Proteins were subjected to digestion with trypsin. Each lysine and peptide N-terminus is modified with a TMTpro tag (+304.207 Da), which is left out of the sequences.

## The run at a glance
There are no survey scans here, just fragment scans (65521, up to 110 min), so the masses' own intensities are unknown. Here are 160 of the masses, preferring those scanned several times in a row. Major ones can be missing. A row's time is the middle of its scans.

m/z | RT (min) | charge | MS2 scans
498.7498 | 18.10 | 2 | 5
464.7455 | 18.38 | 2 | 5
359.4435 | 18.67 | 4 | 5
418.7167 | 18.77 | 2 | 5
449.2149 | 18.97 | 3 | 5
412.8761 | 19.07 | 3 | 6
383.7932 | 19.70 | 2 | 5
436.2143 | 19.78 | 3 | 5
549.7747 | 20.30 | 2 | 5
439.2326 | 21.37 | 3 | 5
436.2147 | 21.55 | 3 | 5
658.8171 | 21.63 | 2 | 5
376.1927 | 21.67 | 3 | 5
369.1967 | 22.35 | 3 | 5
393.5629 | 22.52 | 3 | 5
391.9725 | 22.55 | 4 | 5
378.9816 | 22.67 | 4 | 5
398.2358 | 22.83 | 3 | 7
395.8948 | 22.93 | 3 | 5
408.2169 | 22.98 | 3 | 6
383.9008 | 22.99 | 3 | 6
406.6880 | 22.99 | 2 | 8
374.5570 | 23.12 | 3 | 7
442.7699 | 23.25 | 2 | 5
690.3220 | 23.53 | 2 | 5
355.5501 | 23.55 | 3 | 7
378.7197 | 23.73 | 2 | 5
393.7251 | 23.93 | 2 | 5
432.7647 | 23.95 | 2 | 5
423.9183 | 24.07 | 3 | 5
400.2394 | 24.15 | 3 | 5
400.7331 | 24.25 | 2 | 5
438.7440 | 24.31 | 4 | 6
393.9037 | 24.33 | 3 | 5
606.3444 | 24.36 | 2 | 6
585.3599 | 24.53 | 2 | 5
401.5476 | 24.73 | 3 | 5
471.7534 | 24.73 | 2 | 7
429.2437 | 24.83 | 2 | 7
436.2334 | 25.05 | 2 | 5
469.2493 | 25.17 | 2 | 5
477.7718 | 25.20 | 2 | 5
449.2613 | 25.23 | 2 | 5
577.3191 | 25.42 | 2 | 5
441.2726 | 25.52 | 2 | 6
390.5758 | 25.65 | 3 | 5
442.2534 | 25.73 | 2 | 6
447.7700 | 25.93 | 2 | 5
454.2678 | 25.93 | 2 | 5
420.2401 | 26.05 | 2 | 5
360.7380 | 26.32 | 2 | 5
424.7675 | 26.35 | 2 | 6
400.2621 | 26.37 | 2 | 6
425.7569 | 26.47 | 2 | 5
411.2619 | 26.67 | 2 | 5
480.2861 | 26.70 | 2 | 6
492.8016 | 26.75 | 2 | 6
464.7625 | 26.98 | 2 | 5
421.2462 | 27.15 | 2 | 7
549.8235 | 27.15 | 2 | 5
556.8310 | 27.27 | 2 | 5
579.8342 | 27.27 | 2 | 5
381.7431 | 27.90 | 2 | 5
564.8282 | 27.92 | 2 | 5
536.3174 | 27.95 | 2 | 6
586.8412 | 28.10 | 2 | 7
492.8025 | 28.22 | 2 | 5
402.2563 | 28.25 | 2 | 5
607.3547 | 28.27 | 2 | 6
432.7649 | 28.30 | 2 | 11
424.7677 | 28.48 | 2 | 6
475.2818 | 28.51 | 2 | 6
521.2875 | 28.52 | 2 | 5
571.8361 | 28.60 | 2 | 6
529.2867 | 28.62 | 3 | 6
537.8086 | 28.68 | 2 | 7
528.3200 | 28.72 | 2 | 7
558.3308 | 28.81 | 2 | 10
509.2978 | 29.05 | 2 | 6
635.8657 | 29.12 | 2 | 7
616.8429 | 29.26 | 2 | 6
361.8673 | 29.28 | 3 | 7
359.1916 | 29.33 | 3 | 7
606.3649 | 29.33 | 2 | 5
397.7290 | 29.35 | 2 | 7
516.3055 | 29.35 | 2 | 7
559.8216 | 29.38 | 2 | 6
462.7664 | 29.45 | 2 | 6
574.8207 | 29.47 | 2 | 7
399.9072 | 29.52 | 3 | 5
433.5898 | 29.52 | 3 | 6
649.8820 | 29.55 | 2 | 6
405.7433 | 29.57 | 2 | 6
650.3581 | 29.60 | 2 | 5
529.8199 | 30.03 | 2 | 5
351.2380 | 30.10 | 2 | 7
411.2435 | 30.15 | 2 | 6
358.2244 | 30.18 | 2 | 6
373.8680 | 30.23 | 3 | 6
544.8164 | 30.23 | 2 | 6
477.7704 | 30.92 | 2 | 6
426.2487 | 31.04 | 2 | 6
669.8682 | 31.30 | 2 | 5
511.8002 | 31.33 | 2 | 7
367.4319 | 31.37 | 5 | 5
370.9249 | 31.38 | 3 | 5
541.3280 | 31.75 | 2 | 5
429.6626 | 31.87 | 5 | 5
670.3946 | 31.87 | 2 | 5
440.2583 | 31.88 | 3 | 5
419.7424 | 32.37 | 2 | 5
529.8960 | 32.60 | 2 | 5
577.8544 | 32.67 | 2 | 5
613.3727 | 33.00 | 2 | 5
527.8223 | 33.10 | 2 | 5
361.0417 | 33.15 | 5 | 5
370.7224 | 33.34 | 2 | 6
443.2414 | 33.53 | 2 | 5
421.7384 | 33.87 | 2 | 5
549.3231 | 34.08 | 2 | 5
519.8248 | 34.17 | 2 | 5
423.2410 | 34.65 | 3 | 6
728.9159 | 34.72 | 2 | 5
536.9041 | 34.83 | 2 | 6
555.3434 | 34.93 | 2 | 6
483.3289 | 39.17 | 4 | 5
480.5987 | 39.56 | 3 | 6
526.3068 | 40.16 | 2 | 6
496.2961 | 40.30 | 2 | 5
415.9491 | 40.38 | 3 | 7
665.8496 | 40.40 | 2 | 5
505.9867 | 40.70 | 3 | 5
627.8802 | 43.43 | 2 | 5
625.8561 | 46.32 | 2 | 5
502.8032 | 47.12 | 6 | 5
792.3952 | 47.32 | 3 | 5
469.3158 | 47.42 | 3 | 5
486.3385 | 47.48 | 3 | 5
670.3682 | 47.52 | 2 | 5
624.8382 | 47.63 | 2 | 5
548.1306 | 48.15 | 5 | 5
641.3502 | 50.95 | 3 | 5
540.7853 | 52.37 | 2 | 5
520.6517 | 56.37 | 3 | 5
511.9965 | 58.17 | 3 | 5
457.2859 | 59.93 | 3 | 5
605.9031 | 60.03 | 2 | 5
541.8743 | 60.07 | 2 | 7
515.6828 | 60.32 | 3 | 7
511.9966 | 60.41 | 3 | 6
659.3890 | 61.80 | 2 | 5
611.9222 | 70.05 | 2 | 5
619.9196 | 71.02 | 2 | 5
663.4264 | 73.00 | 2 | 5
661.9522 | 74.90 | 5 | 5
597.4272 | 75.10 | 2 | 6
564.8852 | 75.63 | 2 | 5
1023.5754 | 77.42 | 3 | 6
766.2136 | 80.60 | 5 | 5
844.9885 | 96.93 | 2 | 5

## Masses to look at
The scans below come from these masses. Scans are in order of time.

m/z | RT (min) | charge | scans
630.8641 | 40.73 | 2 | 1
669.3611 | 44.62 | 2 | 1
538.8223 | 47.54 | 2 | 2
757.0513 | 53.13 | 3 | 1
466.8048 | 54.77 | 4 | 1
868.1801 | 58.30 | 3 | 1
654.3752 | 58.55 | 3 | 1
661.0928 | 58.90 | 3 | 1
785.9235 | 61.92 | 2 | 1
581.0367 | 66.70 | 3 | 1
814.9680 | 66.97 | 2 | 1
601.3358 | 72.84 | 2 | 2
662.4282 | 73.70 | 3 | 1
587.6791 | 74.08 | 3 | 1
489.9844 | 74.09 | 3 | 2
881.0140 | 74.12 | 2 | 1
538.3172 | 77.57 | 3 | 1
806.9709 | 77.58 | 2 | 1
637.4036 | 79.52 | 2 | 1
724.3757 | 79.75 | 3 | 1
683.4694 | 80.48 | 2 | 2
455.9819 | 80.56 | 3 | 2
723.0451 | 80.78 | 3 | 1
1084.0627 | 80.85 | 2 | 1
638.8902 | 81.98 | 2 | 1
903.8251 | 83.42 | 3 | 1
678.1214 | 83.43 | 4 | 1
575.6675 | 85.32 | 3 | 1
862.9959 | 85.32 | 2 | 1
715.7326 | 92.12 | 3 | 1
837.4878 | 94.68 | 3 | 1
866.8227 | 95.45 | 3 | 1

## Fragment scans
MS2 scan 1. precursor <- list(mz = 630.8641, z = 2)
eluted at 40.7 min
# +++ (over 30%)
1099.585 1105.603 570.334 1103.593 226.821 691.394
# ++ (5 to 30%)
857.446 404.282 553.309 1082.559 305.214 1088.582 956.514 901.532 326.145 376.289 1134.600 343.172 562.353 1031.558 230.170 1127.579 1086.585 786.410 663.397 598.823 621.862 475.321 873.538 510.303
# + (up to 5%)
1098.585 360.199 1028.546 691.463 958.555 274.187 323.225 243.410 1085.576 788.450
Marked peaks: y_3 +GQR (360.20) | y_5 +PI (570.33) | y_7 +SE (786.41) | y_8 +A (857.45) | b_1 +V (404.28) | b_2 +A (475.32) | b_3 +S (562.35) | b_4 +E (691.39) | b_5 +P (788.45) | b_6 +I (901.53) | b_7 +G (958.56) | y_3-NH3 (343.17) | y_5-NH3 (553.31) | a_1 (376.29) | a_4 (663.40) | a_6 (873.54) | precursor-H2O++ (621.86) | intact tag (305.21)
Proposed sequence: VASEPIGQR
Estimated confidence: 0.99

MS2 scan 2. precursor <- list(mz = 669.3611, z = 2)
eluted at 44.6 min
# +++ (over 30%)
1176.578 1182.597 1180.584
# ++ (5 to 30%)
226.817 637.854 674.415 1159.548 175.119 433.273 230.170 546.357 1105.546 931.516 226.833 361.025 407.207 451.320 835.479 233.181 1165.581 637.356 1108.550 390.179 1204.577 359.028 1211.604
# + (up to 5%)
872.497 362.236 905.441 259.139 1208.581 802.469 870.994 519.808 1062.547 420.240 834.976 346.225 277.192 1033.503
Marked peaks: y_1 +R (175.12) | y_3 +MT (407.21) | y_7 (905.44) | b_1 +G (362.24) | b_2 +A (433.27) | b_3 +L (546.36) | b_4 +Q (674.42) | b_5 +Q (802.47) | b_6 +E (931.52) | b_7 +M (1062.55) | y_2-NH3 (259.14) | y_3-NH3 (390.18)
Proposed sequence: GALQQEMTR
Estimated confidence: 0.99

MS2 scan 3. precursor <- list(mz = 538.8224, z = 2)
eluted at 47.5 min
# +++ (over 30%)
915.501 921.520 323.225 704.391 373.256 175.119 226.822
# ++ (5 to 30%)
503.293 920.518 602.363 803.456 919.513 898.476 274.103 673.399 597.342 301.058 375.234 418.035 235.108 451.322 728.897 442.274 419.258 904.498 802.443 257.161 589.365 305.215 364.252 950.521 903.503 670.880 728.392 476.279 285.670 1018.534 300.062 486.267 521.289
Marked peaks: y_1 +R (175.12) | y_3 +VV (373.26) | b_1 +N (419.26) | b_2 +G (476.28) | b_3 +L (589.37) | b_4 +D (704.39) | b_5 +V (803.46) | y_2-NH3 (257.16) | intact tag (305.22)
Proposed sequence: NGLDVVR
Estimated confidence: 0.99

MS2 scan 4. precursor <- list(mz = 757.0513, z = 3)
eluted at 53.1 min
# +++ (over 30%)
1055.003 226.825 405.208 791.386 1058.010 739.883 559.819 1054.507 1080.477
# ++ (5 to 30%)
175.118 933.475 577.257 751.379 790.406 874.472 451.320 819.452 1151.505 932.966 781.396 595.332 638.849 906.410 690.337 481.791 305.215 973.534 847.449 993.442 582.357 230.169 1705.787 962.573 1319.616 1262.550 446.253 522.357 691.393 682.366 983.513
Marked peaks: y_1 +R (175.12) | y_3 +TE (405.21) | y_5 +GD (577.26) | y_6 +I (690.34) | y_7 +T (791.39) | y_8 +D (906.41) | y_9 +S (993.44) | y_10 +S (1080.48) | y_11 +A (1151.51) | b_5++ (446.25) | b_7++ +VQ (559.82) | b_8++ +A (595.33) | b_9++ +S (638.85) | b_10++ +S (682.37) | b_11++ +D (739.88) | b_12++ +T (790.41) | b_15++ +IGD (932.97) | y_12-NH3 (1262.55) | b_5-NH3 (874.47) | b_6-NH3 (973.53) | b_12-H2O++ (781.40) | precursor-NH3+++ (751.38) | intact tag (305.22) | b_15++ isotope (933.48)
Proposed sequence: MRELGVQASSDTIGDTER
Estimated confidence: 0.99

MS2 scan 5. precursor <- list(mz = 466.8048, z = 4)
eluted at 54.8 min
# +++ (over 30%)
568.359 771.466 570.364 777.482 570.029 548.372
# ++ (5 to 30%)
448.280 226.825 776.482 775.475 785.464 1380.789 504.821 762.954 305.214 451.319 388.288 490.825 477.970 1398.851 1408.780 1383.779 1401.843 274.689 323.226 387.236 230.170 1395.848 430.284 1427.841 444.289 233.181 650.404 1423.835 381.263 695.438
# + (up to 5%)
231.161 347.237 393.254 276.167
Marked peaks: y_1 +K (451.32) | y_2 +P (548.37) | y_2++ (274.69) | y_3 +F (695.44) | b_1++ +R (231.16) | b_5-NH3++ (650.40) | intact tag (305.21)
Proposed sequence: RIYKFPK
Estimated confidence: 0.90

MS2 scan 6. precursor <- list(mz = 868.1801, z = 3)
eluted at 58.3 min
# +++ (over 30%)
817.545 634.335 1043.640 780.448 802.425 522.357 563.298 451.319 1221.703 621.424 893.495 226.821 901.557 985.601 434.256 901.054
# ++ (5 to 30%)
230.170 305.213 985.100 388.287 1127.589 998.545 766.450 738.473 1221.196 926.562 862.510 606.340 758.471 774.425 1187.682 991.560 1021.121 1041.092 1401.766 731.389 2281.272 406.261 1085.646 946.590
Marked peaks: y_1 +K (451.32) | y_2 +A (522.36) | y_3 +V (621.42) | y_5 +PV (817.55) | y_6 +E (946.59) | y_7 +P (1043.64) | y_8++ +K (738.47) | y_11++ +PVE (901.05) | y_13++ +PA (985.10) | b_1 +E (434.26) | b_2 +E (563.30) | b_3 +A (634.34) | b_4 +P (731.39) | b_5 +A (802.43) | b_7 +PV (998.55) | b_8 +E (1127.59) | b_9++ +K (780.45) | b_11++ +PE (893.50) | b_13++ +PV (991.56) | b_14++ +V (1041.09) | a_1 (406.26) | a_3 (606.34) | a_5 (774.43) | precursor-NH3+++ (862.51) | internal PVEK (758.47) | internal PAPVEK (926.56) | intact tag (305.21) | y_11++ isotope (901.56) | y_13++ isotope (985.60)
Proposed sequence: EEAPAPVEKPEPVVAK
Estimated confidence: 0.99

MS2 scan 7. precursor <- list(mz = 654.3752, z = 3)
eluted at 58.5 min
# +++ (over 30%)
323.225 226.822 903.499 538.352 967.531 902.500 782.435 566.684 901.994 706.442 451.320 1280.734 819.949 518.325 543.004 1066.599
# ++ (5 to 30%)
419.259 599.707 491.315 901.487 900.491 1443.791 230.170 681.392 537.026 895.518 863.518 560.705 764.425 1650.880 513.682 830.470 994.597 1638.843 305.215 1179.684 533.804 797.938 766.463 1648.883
Marked peaks: -
Proposed sequence: no confident match

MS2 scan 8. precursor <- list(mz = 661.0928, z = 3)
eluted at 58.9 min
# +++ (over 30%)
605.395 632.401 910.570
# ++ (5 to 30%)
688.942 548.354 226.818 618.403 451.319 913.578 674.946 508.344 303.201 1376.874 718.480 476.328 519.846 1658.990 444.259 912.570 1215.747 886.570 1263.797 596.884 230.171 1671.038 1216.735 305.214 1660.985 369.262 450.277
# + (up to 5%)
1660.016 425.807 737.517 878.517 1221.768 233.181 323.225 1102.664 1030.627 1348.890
Marked peaks: y_1 +K (451.32) | y_2 +G (508.34) | y_3 +P (605.40) | y_3++ (303.20) | y_4 +L (718.48) | y_6 +PA (886.57) | y_8 +SG (1030.63) | b_1 +K (737.52) | b_1++ (369.26) | b_2++ +L (425.81) | b_3++ +T (476.33) | b_4++ +S (519.85) | b_5++ +G (548.35) | b_6++ +P (596.88) | b_7 +A (1263.80) | b_7++ (632.40) | b_8 +L (1376.87) | b_8++ (688.94) | a_8 (1348.89) | intact tag (305.21)
Proposed sequence: KLTSGPALPGK
Estimated confidence: 0.99

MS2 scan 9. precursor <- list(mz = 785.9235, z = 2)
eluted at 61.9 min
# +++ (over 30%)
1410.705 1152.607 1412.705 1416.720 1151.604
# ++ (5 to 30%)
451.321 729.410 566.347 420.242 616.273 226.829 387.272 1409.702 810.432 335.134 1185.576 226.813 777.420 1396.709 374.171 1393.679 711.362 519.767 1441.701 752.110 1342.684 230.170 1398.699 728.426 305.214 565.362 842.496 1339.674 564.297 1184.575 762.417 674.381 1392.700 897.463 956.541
Marked peaks: y_3 +LVR (387.27) | y_6 +TGE (674.38) | y_11 (1151.60) | b_1 +D (420.24) | b_3 +GS (564.30) | b_4 +F (711.36) | b_5 +V (810.43) | b_6 +S (897.46) | b_9 +TGE (1184.58) | intact tag (305.21)
Proposed sequence: DGSFVSTGELVR
Estimated confidence: 0.99

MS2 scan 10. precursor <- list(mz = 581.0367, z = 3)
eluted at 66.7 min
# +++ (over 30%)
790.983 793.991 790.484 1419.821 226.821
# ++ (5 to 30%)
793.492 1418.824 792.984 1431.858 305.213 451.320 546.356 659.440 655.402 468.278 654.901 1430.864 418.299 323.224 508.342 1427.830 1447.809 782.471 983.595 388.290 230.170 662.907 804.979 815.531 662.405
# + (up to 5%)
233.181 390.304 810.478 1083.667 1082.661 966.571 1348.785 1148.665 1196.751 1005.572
Marked peaks: y_1 +K (451.32) | y_6 (983.60) | y_9++ +ARL (662.41) | b_1 +L (418.30) | b_3++ +AR (323.22) | b_6++ +LTR (508.34) | y_6-NH3 (966.57) | a_1 (390.30) | intact tag (305.21) | y_9++ isotope (662.91)
Proposed sequence: LARLTRSTSK
Estimated confidence: 0.70
Other possibilities: other - 0.30

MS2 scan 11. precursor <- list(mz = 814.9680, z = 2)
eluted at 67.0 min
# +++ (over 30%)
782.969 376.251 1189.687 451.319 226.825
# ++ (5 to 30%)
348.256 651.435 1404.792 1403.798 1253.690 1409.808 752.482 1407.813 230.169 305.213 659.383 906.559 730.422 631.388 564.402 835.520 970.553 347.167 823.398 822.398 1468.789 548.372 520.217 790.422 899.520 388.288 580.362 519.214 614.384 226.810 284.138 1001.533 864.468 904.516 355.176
Marked peaks: y_1 +K (451.32) | y_2 +L (564.40) | y_3 +S (651.44) | y_4 +T (752.48) | y_5 +M[Oxidation] (899.52) | y_6 +A (970.55) | y_8 +PW (1253.69) | b_1 +A (376.25) | b_3 +PW (659.38) | b_4 +A (730.42) | y_5-CH4SO (835.52) | y_6-CH4SO (906.56) | y_8-CH4SO (1189.69) | b_7-CH4SO (1001.53) | a_1 (348.26) | a_3 (631.39) | precursor-CH4SO++ (782.97) | internal PW (284.14) | internal PWA (355.18) | intact tag (305.21)
Proposed sequence: APWAM[Oxidation]TSLK
Estimated confidence: 0.99

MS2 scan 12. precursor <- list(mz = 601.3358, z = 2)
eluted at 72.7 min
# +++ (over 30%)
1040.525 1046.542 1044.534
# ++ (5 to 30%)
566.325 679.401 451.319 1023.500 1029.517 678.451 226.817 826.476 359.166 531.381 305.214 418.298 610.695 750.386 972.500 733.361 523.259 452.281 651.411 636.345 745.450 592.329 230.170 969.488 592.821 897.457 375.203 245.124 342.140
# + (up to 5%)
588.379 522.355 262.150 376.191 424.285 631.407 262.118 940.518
Marked peaks: y_2 +SR (262.15) | y_3 +N (376.19) | y_4 +F (523.26) | y_5 +L (636.35) | y_6 +N (750.39) | b_1 +F (452.28) | b_2 +N (566.33) | b_3 +L (679.40) | b_4 +F (826.48) | b_5 +N (940.52) | y_2-NH3 (245.12) | y_3-NH3 (359.17) | y_6-NH3 (733.36) | a_1 (424.29) | a_3 (651.41) | precursor-H2O++ (592.33) | precursor-NH3++ (592.82) | internal NLF (375.20) | intact tag (305.21)
Proposed sequence: FNLFNSR
Estimated confidence: 0.99

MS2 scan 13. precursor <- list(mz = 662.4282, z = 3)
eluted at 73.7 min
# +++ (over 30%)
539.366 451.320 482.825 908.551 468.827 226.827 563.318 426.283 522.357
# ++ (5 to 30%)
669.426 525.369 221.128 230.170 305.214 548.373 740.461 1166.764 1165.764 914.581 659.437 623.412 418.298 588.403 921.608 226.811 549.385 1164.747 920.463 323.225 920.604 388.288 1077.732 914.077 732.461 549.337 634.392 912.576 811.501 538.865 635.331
Marked peaks: y_1 +K (451.32) | y_2 +A (522.36) | y_3 +F (669.43) | y_4 +A (740.46) | y_5 +A (811.50) | y_6 +P (908.55) | b_2++ +KN (426.28) | b_3++ +L (482.83) | b_4 +L (1077.73) | b_4++ (539.37) | b_6++ +PA (623.41) | b_8++ +AF (732.46) | intact tag (305.21)
Proposed sequence: KNLLPAAFAK
Estimated confidence: 0.99

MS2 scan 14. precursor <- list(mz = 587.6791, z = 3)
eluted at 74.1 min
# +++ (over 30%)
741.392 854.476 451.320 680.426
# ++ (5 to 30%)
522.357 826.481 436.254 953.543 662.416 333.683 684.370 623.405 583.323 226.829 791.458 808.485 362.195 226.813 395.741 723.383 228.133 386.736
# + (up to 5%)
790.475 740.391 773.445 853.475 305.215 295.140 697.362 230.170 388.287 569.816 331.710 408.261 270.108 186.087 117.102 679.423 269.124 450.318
Marked peaks: y_1 +K (451.32) | y_2 +A (522.36) | y_3 +T (623.41) | y_4 +G (680.43) | y_5 +Q (808.49) | b_1 +M (436.25) | b_2 +F (583.32) | b_3 +T (684.37) | b_4 +G (741.39) | b_5 +I (854.48) | b_6 +V (953.54) | y_4-H2O (662.42) | y_4-H2O++ (331.71) | y_5-H2O (790.48) | y_5-NH3 (791.46) | y_5-H2O++ (395.74) | b_4-H2O (723.38) | a_1 (408.26) | a_5 (826.48) | internal QG (186.09) | internal VQ (228.13) | intact tag (305.22)
Proposed sequence: MFTGIVQGTAK
Estimated confidence: 0.99

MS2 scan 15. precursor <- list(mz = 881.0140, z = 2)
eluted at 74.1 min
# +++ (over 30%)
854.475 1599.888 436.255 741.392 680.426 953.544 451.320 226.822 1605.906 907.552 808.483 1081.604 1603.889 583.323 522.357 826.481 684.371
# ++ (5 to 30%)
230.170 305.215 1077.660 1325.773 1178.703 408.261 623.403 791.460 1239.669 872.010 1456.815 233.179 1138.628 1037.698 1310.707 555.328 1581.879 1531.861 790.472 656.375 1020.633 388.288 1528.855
The same neutral mass as scan 14, at another charge and at about the same time. Shared peaks include scan 14's b_4, b_5, b_6, y_1, y_2, y_3, y_4 and y_5.
Marked peaks: y_1 +K (451.32) | y_2 +A (522.36) | y_3 +T (623.40) | y_4 +G (680.43) | y_5 +Q (808.48) | y_6 +V (907.55) | y_7 +I (1020.63) | y_8 +G (1077.66) | y_9 +T (1178.70) | y_10 +F (1325.77) | b_1 +M (436.26) | b_2 +F (583.32) | b_3 +T (684.37) | b_4 +G (741.39) | b_5 +I (854.48) | b_6 +V (953.54) | b_7 +Q (1081.60) | b_8 +G (1138.63) | b_9 +T (1239.67) | b_10 +A (1310.71) | y_5-H2O (790.47) | y_5-NH3 (791.46) | a_1 (408.26) | a_2 (555.33) | a_3 (656.38) | a_5 (826.48) | precursor-H2O++ (872.01) | intact tag (305.22)
Proposed sequence: MFTGIVQGTAK
Estimated confidence: 0.99

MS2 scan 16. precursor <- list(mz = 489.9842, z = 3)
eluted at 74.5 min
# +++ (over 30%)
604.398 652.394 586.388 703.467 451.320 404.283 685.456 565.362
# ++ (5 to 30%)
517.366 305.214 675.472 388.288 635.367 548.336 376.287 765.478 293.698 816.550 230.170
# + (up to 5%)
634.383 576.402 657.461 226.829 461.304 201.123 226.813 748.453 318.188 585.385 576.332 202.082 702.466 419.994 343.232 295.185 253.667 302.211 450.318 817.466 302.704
Marked peaks: y_1 +K (451.32) | y_2 +N (565.36) | y_3 +S (652.39) | y_4 +I (765.48) | b_1 +V (404.28) | b_2 +L (517.37) | b_3 +S (604.40) | b_4 +V (703.47) | b_5 +I (816.55) | y_2-NH3 (548.34) | y_3-H2O (634.38) | y_3-NH3 (635.37) | y_3-NH3++ (318.19) | y_4-NH3 (748.45) | b_3-H2O (586.39) | b_4-H2O (685.46) | a_1 (376.29) | a_3 (576.40) | a_4 (675.47) | internal LS (201.12) | internal SN (202.08) | intact tag (305.21)
Proposed sequence: VLSVISNK
Estimated confidence: 0.99

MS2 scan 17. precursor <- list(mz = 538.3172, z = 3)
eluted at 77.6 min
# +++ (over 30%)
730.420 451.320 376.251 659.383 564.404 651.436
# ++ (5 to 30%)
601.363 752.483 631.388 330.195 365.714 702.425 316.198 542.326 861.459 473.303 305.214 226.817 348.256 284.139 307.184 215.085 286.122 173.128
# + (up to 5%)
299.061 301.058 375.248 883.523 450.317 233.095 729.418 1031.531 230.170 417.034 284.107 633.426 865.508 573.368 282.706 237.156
Compared with scan 11, the neutral mass is about 15.99 Da lighter. The peaks in common include that scan's b_1, b_3, b_4, y_1, y_2, y_3 and y_4. Shifted by that mass: that scan's y_5 to 883.52.
Marked peaks: y_1 +K (451.32) | y_2 +L (564.40) | y_2++ (282.71) | y_3 +S (651.44) | y_4 +T (752.48) | y_5 +M (883.52) | b_1 +A (376.25) | b_2 +P (473.30) | b_3 +W (659.38) | b_4 +A (730.42) | b_5 +M (861.46) | y_3-H2O (633.43) | y_5-H2O (865.51) | b_7-H2O (1031.53) | a_1 (348.26) | a_3 (631.39) | a_4 (702.43) | internal MT-H2O (215.09) | internal MT (233.10) | internal PW (284.14) | intact tag (305.21)
Proposed sequence: APWAMTSLK
Estimated confidence: 0.99

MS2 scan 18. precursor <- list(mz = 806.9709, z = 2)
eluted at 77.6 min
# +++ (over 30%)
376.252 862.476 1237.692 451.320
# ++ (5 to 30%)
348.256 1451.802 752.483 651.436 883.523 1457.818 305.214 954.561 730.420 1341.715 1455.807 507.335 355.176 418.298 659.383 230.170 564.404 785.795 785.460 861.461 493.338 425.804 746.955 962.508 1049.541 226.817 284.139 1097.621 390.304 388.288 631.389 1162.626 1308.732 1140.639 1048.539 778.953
Same neutral mass as scan 17, at another charge and at about the same time. Recurring here: that scan's b_3, b_4, b_5, y_1, y_2, y_3, y_4 and y_5.
Marked peaks: y_1 +K (451.32) | y_2 +L (564.40) | y_3 +S (651.44) | y_4 +T (752.48) | y_5 +M (883.52) | y_6 +A (954.56) | y_7 +W (1140.64) | y_8 +P (1237.69) | b_1 +A (376.25) | b_3 +PW (659.38) | b_4 +A (730.42) | b_5 +M (861.46) | b_6 +T (962.51) | b_7 +S (1049.54) | b_8 +L (1162.63) | a_1 (348.26) | a_3 (631.39) | internal PW (284.14) | internal PWA (355.18) | intact tag (305.21)
Proposed sequence: APWAMTSLK
Estimated confidence: 0.99

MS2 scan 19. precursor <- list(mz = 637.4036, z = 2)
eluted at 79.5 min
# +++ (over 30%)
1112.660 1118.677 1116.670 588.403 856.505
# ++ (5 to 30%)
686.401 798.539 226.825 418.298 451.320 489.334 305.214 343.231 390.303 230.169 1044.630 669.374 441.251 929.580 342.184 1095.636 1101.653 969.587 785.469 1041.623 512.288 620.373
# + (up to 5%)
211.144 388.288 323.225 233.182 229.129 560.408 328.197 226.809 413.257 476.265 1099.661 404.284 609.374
Marked peaks: y_4 (476.27) | y_6 +PL (686.40) | y_7 +V (785.47) | y_8 +A (856.51) | b_1 +I (418.30) | b_2 +A (489.33) | b_3 +V (588.40) | b_5 +PL (798.54) | b_6 +M (929.58) | y_2-NH3 (229.13) | y_3-NH3 (328.20) | y_6-NH3 (669.37) | a_1 (390.30) | a_3 (560.41) | internal PLM (342.18) | internal VPLM (441.25) | internal PLMVA (512.29) | intact tag (305.21)
Proposed sequence: IAVPLMVAR
Estimated confidence: 0.99

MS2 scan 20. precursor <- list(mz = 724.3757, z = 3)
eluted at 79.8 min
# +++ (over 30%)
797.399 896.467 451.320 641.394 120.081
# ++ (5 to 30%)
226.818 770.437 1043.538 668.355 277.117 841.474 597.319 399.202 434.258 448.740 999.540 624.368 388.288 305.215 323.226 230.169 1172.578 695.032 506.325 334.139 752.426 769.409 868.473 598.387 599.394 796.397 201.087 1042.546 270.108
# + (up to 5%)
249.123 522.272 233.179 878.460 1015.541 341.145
Marked peaks: y_1 +K (451.32) | y_2 +W[Trp->Kynurenin] (641.39) | y_3 +E (770.44) | y_4 +A (841.47) | y_6 +GT (999.54) | b_1 +E (434.26) | b_2 +Y (597.32) | b_3 +A (668.36) | b_4 +E (797.40) | b_5 +V (896.47) | b_6 +F (1043.54) | b_7 +E (1172.58) | y_2-NH3 (624.37) | y_3-H2O (752.43) | b_5-H2O (878.46) | a_4 (769.41) | a_5 (868.47) | a_6 (1015.54) | internal AE (201.09) | internal FE-CO (249.12) | internal FE (277.12) | internal FEG (334.14) | F immonium (120.08) | intact tag (305.22)
Proposed sequence: EYAEVFEGTAEW[Trp->Kynurenin]K
Estimated confidence: 0.90

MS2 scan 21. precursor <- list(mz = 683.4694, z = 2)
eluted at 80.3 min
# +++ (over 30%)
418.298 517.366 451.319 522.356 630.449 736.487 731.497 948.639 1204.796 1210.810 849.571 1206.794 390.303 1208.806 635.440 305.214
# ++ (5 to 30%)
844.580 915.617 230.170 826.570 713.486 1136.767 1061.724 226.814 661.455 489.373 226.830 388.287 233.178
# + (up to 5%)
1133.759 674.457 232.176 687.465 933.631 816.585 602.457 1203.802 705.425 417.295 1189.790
Marked peaks: y_1 +K (451.32) | y_2 +A (522.36) | y_3 +L (635.44) | y_4 +T (736.49) | y_5 +L (849.57) | y_6 +V (948.64) | b_1 +I (418.30) | b_2 +V (517.37) | b_3 +L (630.45) | b_4 +T (731.50) | b_5 +L (844.58) | b_6 +A (915.62) | b_4-H2O (713.49) | b_5-H2O (826.57) | a_1 (390.30) | a_2 (489.37) | a_3 (602.46) | a_5 (816.59) | precursor-H2O++ (674.46) | intact tag (305.21)
Proposed sequence: IVLTLAK
Estimated confidence: 0.99

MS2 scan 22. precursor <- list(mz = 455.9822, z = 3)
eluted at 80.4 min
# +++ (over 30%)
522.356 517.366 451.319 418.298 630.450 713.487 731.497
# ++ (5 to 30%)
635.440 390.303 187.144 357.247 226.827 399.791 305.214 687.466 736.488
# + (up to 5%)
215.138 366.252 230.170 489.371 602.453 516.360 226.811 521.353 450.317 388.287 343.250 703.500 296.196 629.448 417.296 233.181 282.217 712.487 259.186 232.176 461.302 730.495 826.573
The same neutral mass as scan 21, at another charge and at about the same time. Recurring here: scan 21's b_1, b_2, b_3, b_4, y_1, y_2, y_3 and y_4.
Marked peaks: y_1 +K (451.32) | y_2 +A (522.36) | y_3 +L (635.44) | y_4 +T (736.49) | b_1 +I (418.30) | b_2 +V (517.37) | b_3 +L (630.45) | b_4 +T (731.50) | b_4-H2O (713.49) | b_5-H2O (826.57) | a_1 (390.30) | a_2 (489.37) | a_3 (602.45) | a_4 (703.50) | internal LT-CO (187.14) | internal LT (215.14) | intact tag (305.21)
Proposed sequence: IVLTLAK
Estimated confidence: 0.99

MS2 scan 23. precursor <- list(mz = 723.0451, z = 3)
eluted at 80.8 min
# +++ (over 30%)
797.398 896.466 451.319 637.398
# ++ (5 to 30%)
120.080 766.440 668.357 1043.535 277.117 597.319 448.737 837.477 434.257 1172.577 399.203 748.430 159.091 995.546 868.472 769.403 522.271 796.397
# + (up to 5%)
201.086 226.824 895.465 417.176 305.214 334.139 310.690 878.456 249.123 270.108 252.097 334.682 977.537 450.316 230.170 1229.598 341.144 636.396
Compared with scan 20, the neutral mass is about 3.99 Da lighter. The peaks in common include scan 20's b_1, b_2, b_3, b_4, b_5, b_6, b_7 and y_1. Shifted by that mass: that scan's y_2 to 637.40, y_3 to 766.44, y_4 to 837.48, y_6 to 995.55.
Marked peaks: y_1 +K (451.32) | y_2 +W (637.40) | y_3 +E (766.44) | y_4 +A (837.48) | y_6 +GT (995.55) | b_1 +E (434.26) | b_2 +Y (597.32) | b_3 +A (668.36) | b_4 +E (797.40) | b_5 +V (896.47) | b_6 +F (1043.54) | b_7 +E (1172.58) | b_8 +G (1229.60) | y_2-NH3++ (310.69) | y_3-H2O (748.43) | y_6-H2O (977.54) | b_5-H2O (878.46) | a_4 (769.40) | a_5 (868.47) | internal AE (201.09) | internal FE-CO (249.12) | internal FE (277.12) | internal FEG (334.14) | F immonium (120.08) | W immonium (159.09) | intact tag (305.21)
Proposed sequence: EYAEVFEGTAEWK
Estimated confidence: 0.99

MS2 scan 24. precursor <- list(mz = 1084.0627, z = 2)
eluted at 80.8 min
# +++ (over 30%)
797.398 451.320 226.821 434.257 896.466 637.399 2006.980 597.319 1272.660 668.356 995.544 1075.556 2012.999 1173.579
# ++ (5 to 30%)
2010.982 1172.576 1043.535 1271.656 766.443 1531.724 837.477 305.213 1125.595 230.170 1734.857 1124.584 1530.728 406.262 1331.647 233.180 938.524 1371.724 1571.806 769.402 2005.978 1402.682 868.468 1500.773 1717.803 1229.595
Same neutral mass as scan 23, at another charge and at about the same time. The peaks in common include that scan's b_6, b_7, b_8, y_1, y_2, y_3, y_4 and y_6.
Marked peaks: y_1 +K (451.32) | y_2 +W (637.40) | y_3 +E (766.44) | y_4 +A (837.48) | y_5 +T (938.52) | y_6 +G (995.54) | y_7 +E (1124.58) | y_8 +F (1271.66) | b_1 +E (434.26) | b_2 +Y (597.32) | b_3 +A (668.36) | b_4 +E (797.40) | b_5 +V (896.47) | b_6 +F (1043.54) | b_7 +E (1172.58) | b_8 +G (1229.60) | b_11 +TAE (1530.73) | a_1 (406.26) | a_4 (769.40) | a_5 (868.47) | precursor-NH3++ (1075.56) | intact tag (305.21) | y_7 isotope (1125.60) | b_7 isotope (1173.58) | b_11 isotope (1531.72)
Proposed sequence: EYAEVFEGTAEWK
Estimated confidence: 0.99

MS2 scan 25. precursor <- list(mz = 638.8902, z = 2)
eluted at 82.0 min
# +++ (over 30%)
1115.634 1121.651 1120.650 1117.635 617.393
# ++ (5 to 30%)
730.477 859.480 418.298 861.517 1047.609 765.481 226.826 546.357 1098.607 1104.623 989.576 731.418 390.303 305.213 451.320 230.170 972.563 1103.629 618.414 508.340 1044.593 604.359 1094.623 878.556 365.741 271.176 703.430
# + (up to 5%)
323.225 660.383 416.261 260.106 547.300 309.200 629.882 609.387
Marked peaks: y_3 +QLR (416.26) | y_4 +M (547.30) | y_5 +L (660.38) | y_6 +A (731.42) | y_7 +Q (859.48) | b_1 +L (418.30) | b_2 +Q (546.36) | b_3 +A (617.39) | b_4 +L (730.48) | b_5 +M (861.52) | b_6 +Q (989.58) | y_2-NH3 (271.18) | a_1 (390.30) | precursor-H2O++ (629.88) | intact tag (305.21)
Proposed sequence: LQALMQLR
Estimated confidence: 0.99

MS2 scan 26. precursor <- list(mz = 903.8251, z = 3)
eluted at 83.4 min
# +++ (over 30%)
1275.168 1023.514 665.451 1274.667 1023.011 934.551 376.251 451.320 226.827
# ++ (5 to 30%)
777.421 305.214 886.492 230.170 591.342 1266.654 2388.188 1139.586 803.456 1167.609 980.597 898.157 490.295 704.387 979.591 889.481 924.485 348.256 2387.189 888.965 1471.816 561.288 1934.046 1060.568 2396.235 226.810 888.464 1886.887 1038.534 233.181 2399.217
Marked peaks: y_1 +K (451.32) | y_3 +TL (665.45) | y_6 +PGD (934.55) | y_10 (1471.82) | y_18++ (1167.61) | b_1 +A (376.25) | b_3 +GG (490.30) | b_4 +T (591.34) | b_5 +W (777.42) | b_6 +F (924.49) | b_7 +N (1038.53) | b_8 +T (1139.59) | b_13++ (888.46) | b_16++ +PGD (1023.01) | a_1 (348.26) | precursor-NH3+++ (898.16) | intact tag (305.21) | b_13++ isotope (888.97) | b_16++ isotope (1023.51)
Proposed sequence: AGGTWFNTVYFARPGDTLK
Estimated confidence: 0.99

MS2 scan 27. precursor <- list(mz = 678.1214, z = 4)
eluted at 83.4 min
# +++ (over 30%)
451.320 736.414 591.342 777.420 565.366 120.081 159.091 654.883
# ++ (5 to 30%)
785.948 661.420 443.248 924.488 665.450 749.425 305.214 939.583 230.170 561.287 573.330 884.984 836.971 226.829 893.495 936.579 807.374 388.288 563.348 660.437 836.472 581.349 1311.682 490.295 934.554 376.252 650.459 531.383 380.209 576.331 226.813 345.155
Same neutral mass as scan 26, in a different charge state and at about the same time. Shared peaks include that scan's b_1, b_3, b_4, b_5, b_6, y_1, y_3 and y_6.
Marked peaks: y_1 +K (451.32) | y_3 +TL (665.45) | y_6 +PGD (934.55) | y_8++ +AR (581.35) | y_9++ +F (654.88) | y_10++ +Y (736.41) | y_11++ +V (785.95) | y_12++ +T (836.47) | y_13++ +N (893.50) | b_1 +A (376.25) | b_3 +GG (490.30) | b_4 +T (591.34) | b_5 +W (777.42) | b_6 +F (924.49) | y_13-NH3++ (884.98) | b_4-H2O (573.33) | a_4 (563.35) | a_5 (749.43) | internal GTW (345.16) | F immonium (120.08) | W immonium (159.09) | intact tag (305.21) | y_12++ isotope (836.97)
Proposed sequence: AGGTWFNTVYFARPGDTLK
Estimated confidence: 0.99

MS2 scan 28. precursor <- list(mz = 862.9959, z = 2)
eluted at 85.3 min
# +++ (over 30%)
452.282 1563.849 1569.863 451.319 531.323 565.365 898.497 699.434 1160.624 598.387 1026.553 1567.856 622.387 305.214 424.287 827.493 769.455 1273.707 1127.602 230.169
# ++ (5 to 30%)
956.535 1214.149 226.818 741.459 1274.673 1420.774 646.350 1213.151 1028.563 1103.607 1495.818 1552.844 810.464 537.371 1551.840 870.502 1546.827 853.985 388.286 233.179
Marked peaks: y_1 +K (451.32) | y_2 +F (598.39) | y_3 +T (699.43) | y_4 +Q (827.49) | y_5 +E (956.54) | y_6 +F (1103.61) | y_7 +G (1160.62) | y_8 +L (1273.71) | b_1 +F (452.28) | b_2 +L (565.37) | b_3 +G (622.39) | b_4 +F (769.46) | b_5 +E (898.50) | b_6 +Q (1026.55) | b_7 +T (1127.60) | b_8 +F (1274.67) | y_4-NH3 (810.46) | a_1 (424.29) | a_2 (537.37) | a_4 (741.46) | a_5 (870.50) | precursor-H2O++ (853.99) | intact tag (305.21)
Proposed sequence: FLGFEQTFK
Estimated confidence: 0.99

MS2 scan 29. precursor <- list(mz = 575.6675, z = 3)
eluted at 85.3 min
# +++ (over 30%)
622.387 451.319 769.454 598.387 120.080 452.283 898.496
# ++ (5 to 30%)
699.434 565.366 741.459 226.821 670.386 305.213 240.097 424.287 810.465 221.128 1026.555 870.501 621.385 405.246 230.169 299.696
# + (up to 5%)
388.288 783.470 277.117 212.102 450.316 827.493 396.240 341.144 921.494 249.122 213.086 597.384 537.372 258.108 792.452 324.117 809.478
The same neutral mass as scan 28, in a different charge state and at about the same time. The peaks in common include scan 28's b_3, b_4, b_5, b_6, y_1, y_2, y_3 and y_4.
Marked peaks: y_1 +K (451.32) | y_2 +F (598.39) | y_2++ (299.70) | y_3 +T (699.43) | y_4 +Q (827.49) | b_1 +F (452.28) | b_2 +L (565.37) | b_3 +G (622.39) | b_4 +F (769.45) | b_5 +E (898.50) | b_6 +Q (1026.56) | y_4-H2O (809.48) | y_4-NH3 (810.47) | y_4-H2O++ (405.25) | a_1 (424.29) | a_2 (537.37) | a_4 (741.46) | a_5 (870.50) | internal TF-CO (221.13) | internal EQ-H2O (240.10) | internal TF (249.12) | internal EQ (258.11) | internal FE (277.12) | F immonium (120.08) | intact tag (305.21)
Proposed sequence: FLGFEQTFK
Estimated confidence: 0.99

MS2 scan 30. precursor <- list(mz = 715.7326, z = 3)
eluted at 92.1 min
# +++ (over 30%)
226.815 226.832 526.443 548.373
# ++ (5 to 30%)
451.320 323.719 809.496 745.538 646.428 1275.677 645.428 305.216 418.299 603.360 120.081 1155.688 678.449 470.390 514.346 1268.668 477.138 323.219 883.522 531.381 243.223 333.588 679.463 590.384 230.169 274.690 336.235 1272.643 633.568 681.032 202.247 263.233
Marked peaks: y_1 +K (451.32) | y_2 +P (548.37) | y_2++ (274.69) | y_3 +P (645.43) | y_3++ (323.22) | b_1 +L (418.30) | b_2 +I (531.38) | b_3 +F (678.45) | b_4 +M (809.50) | F immonium (120.08) | intact tag (305.22)
Proposed sequence: LIFMLDGGDFSPPK
Estimated confidence: 0.80
Other possibilities: other - 0.20

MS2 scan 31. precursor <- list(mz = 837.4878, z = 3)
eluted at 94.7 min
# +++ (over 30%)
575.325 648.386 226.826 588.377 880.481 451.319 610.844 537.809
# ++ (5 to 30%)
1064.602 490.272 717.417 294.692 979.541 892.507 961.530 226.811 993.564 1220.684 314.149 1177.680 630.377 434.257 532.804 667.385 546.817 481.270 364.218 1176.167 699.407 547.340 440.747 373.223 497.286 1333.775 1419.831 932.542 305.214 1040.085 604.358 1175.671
Marked peaks: y_1 +K (451.32) | y_2 +H (588.38) | y_2++ (294.69) | y_3 +E (717.42) | y_4 +Y (880.48) | y_4++ (440.75) | y_5 +L (993.56) | y_5++ (497.29) | y_6 +A (1064.60) | y_6++ (532.80) | y_7 +I (1177.68) | b_1 +E (434.26) | b_2 +I (547.34) | b_3 +T (648.39) | b_5 +PF (892.51) | b_6 +S (979.54) | b_9 +LGA (1220.68) | b_10 +L (1333.78) | y_3-H2O (699.41) | b_3-H2O (630.38) | b_6-H2O (961.53) | intact tag (305.21)
Proposed sequence: EITPFSLGALIALYEHK
Estimated confidence: 0.99

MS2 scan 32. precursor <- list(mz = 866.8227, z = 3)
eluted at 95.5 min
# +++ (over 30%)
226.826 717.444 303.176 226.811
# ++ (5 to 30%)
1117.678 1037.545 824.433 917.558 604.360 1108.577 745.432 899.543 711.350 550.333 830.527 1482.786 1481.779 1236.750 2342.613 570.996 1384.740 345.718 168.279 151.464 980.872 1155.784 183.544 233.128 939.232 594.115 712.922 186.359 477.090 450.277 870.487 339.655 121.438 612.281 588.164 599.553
Marked peaks: y_2 +QR (303.18) | y_5 +HGD (612.28) | y_6 +V (711.35) | y_7 +L (824.43) | y_9 +NV (1037.55) | y_10 +A (1108.58) | y_13 +PYI (1481.78) | b_3 +LEG (604.36) | b_4 +L (717.44) | b_5 +L (830.53) | b_6 +S (917.56) | b_8 +LS (1117.68) | b_6-H2O (899.54) | y_13 isotope (1482.79)
Proposed sequence: LEGLLSLSPYIANVLVHGDQR
Estimated confidence: 0.99

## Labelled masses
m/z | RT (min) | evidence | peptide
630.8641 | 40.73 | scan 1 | VASEPIGQR
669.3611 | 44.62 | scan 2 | GALQQEMTR
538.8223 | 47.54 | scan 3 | NGLDVVR
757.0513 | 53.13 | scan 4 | MRELGVQASSDTIGDTER
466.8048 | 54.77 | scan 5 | RIYKFPK
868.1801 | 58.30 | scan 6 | EEAPAPVEKPEPVVAK
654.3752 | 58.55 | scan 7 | no label
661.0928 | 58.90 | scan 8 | KLTSGPALPGK
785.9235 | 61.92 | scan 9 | DGSFVSTGELVR
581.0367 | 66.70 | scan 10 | LARLTRSTSK (uncertain)
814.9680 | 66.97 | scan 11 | APWAM[Oxidation]TSLK
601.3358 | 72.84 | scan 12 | FNLFNSR
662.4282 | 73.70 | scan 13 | KNLLPAAFAK
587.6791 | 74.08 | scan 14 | MFTGIVQGTAK
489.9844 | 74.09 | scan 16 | VLSVISNK
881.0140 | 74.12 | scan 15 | MFTGIVQGTAK
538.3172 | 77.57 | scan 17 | APWAMTSLK
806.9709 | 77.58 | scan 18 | APWAMTSLK
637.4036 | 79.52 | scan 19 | IAVPLMVAR
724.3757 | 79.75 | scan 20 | EYAEVFEGTAEW[Trp->Kynurenin]K
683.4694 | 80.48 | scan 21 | IVLTLAK
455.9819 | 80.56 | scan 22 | IVLTLAK
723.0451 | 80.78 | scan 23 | EYAEVFEGTAEWK
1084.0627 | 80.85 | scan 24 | EYAEVFEGTAEWK
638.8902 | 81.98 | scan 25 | LQALMQLR
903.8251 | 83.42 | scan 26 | AGGTWFNTVYFARPGDTLK
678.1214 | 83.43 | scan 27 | AGGTWFNTVYFARPGDTLK
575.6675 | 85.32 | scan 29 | FLGFEQTFK
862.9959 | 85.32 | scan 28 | FLGFEQTFK
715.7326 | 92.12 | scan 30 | LIFMLDGGDFSPPK (uncertain)
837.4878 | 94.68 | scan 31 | EITPFSLGALIALYEHK
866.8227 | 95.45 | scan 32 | LEGLLSLSPYIANVLVHGDQR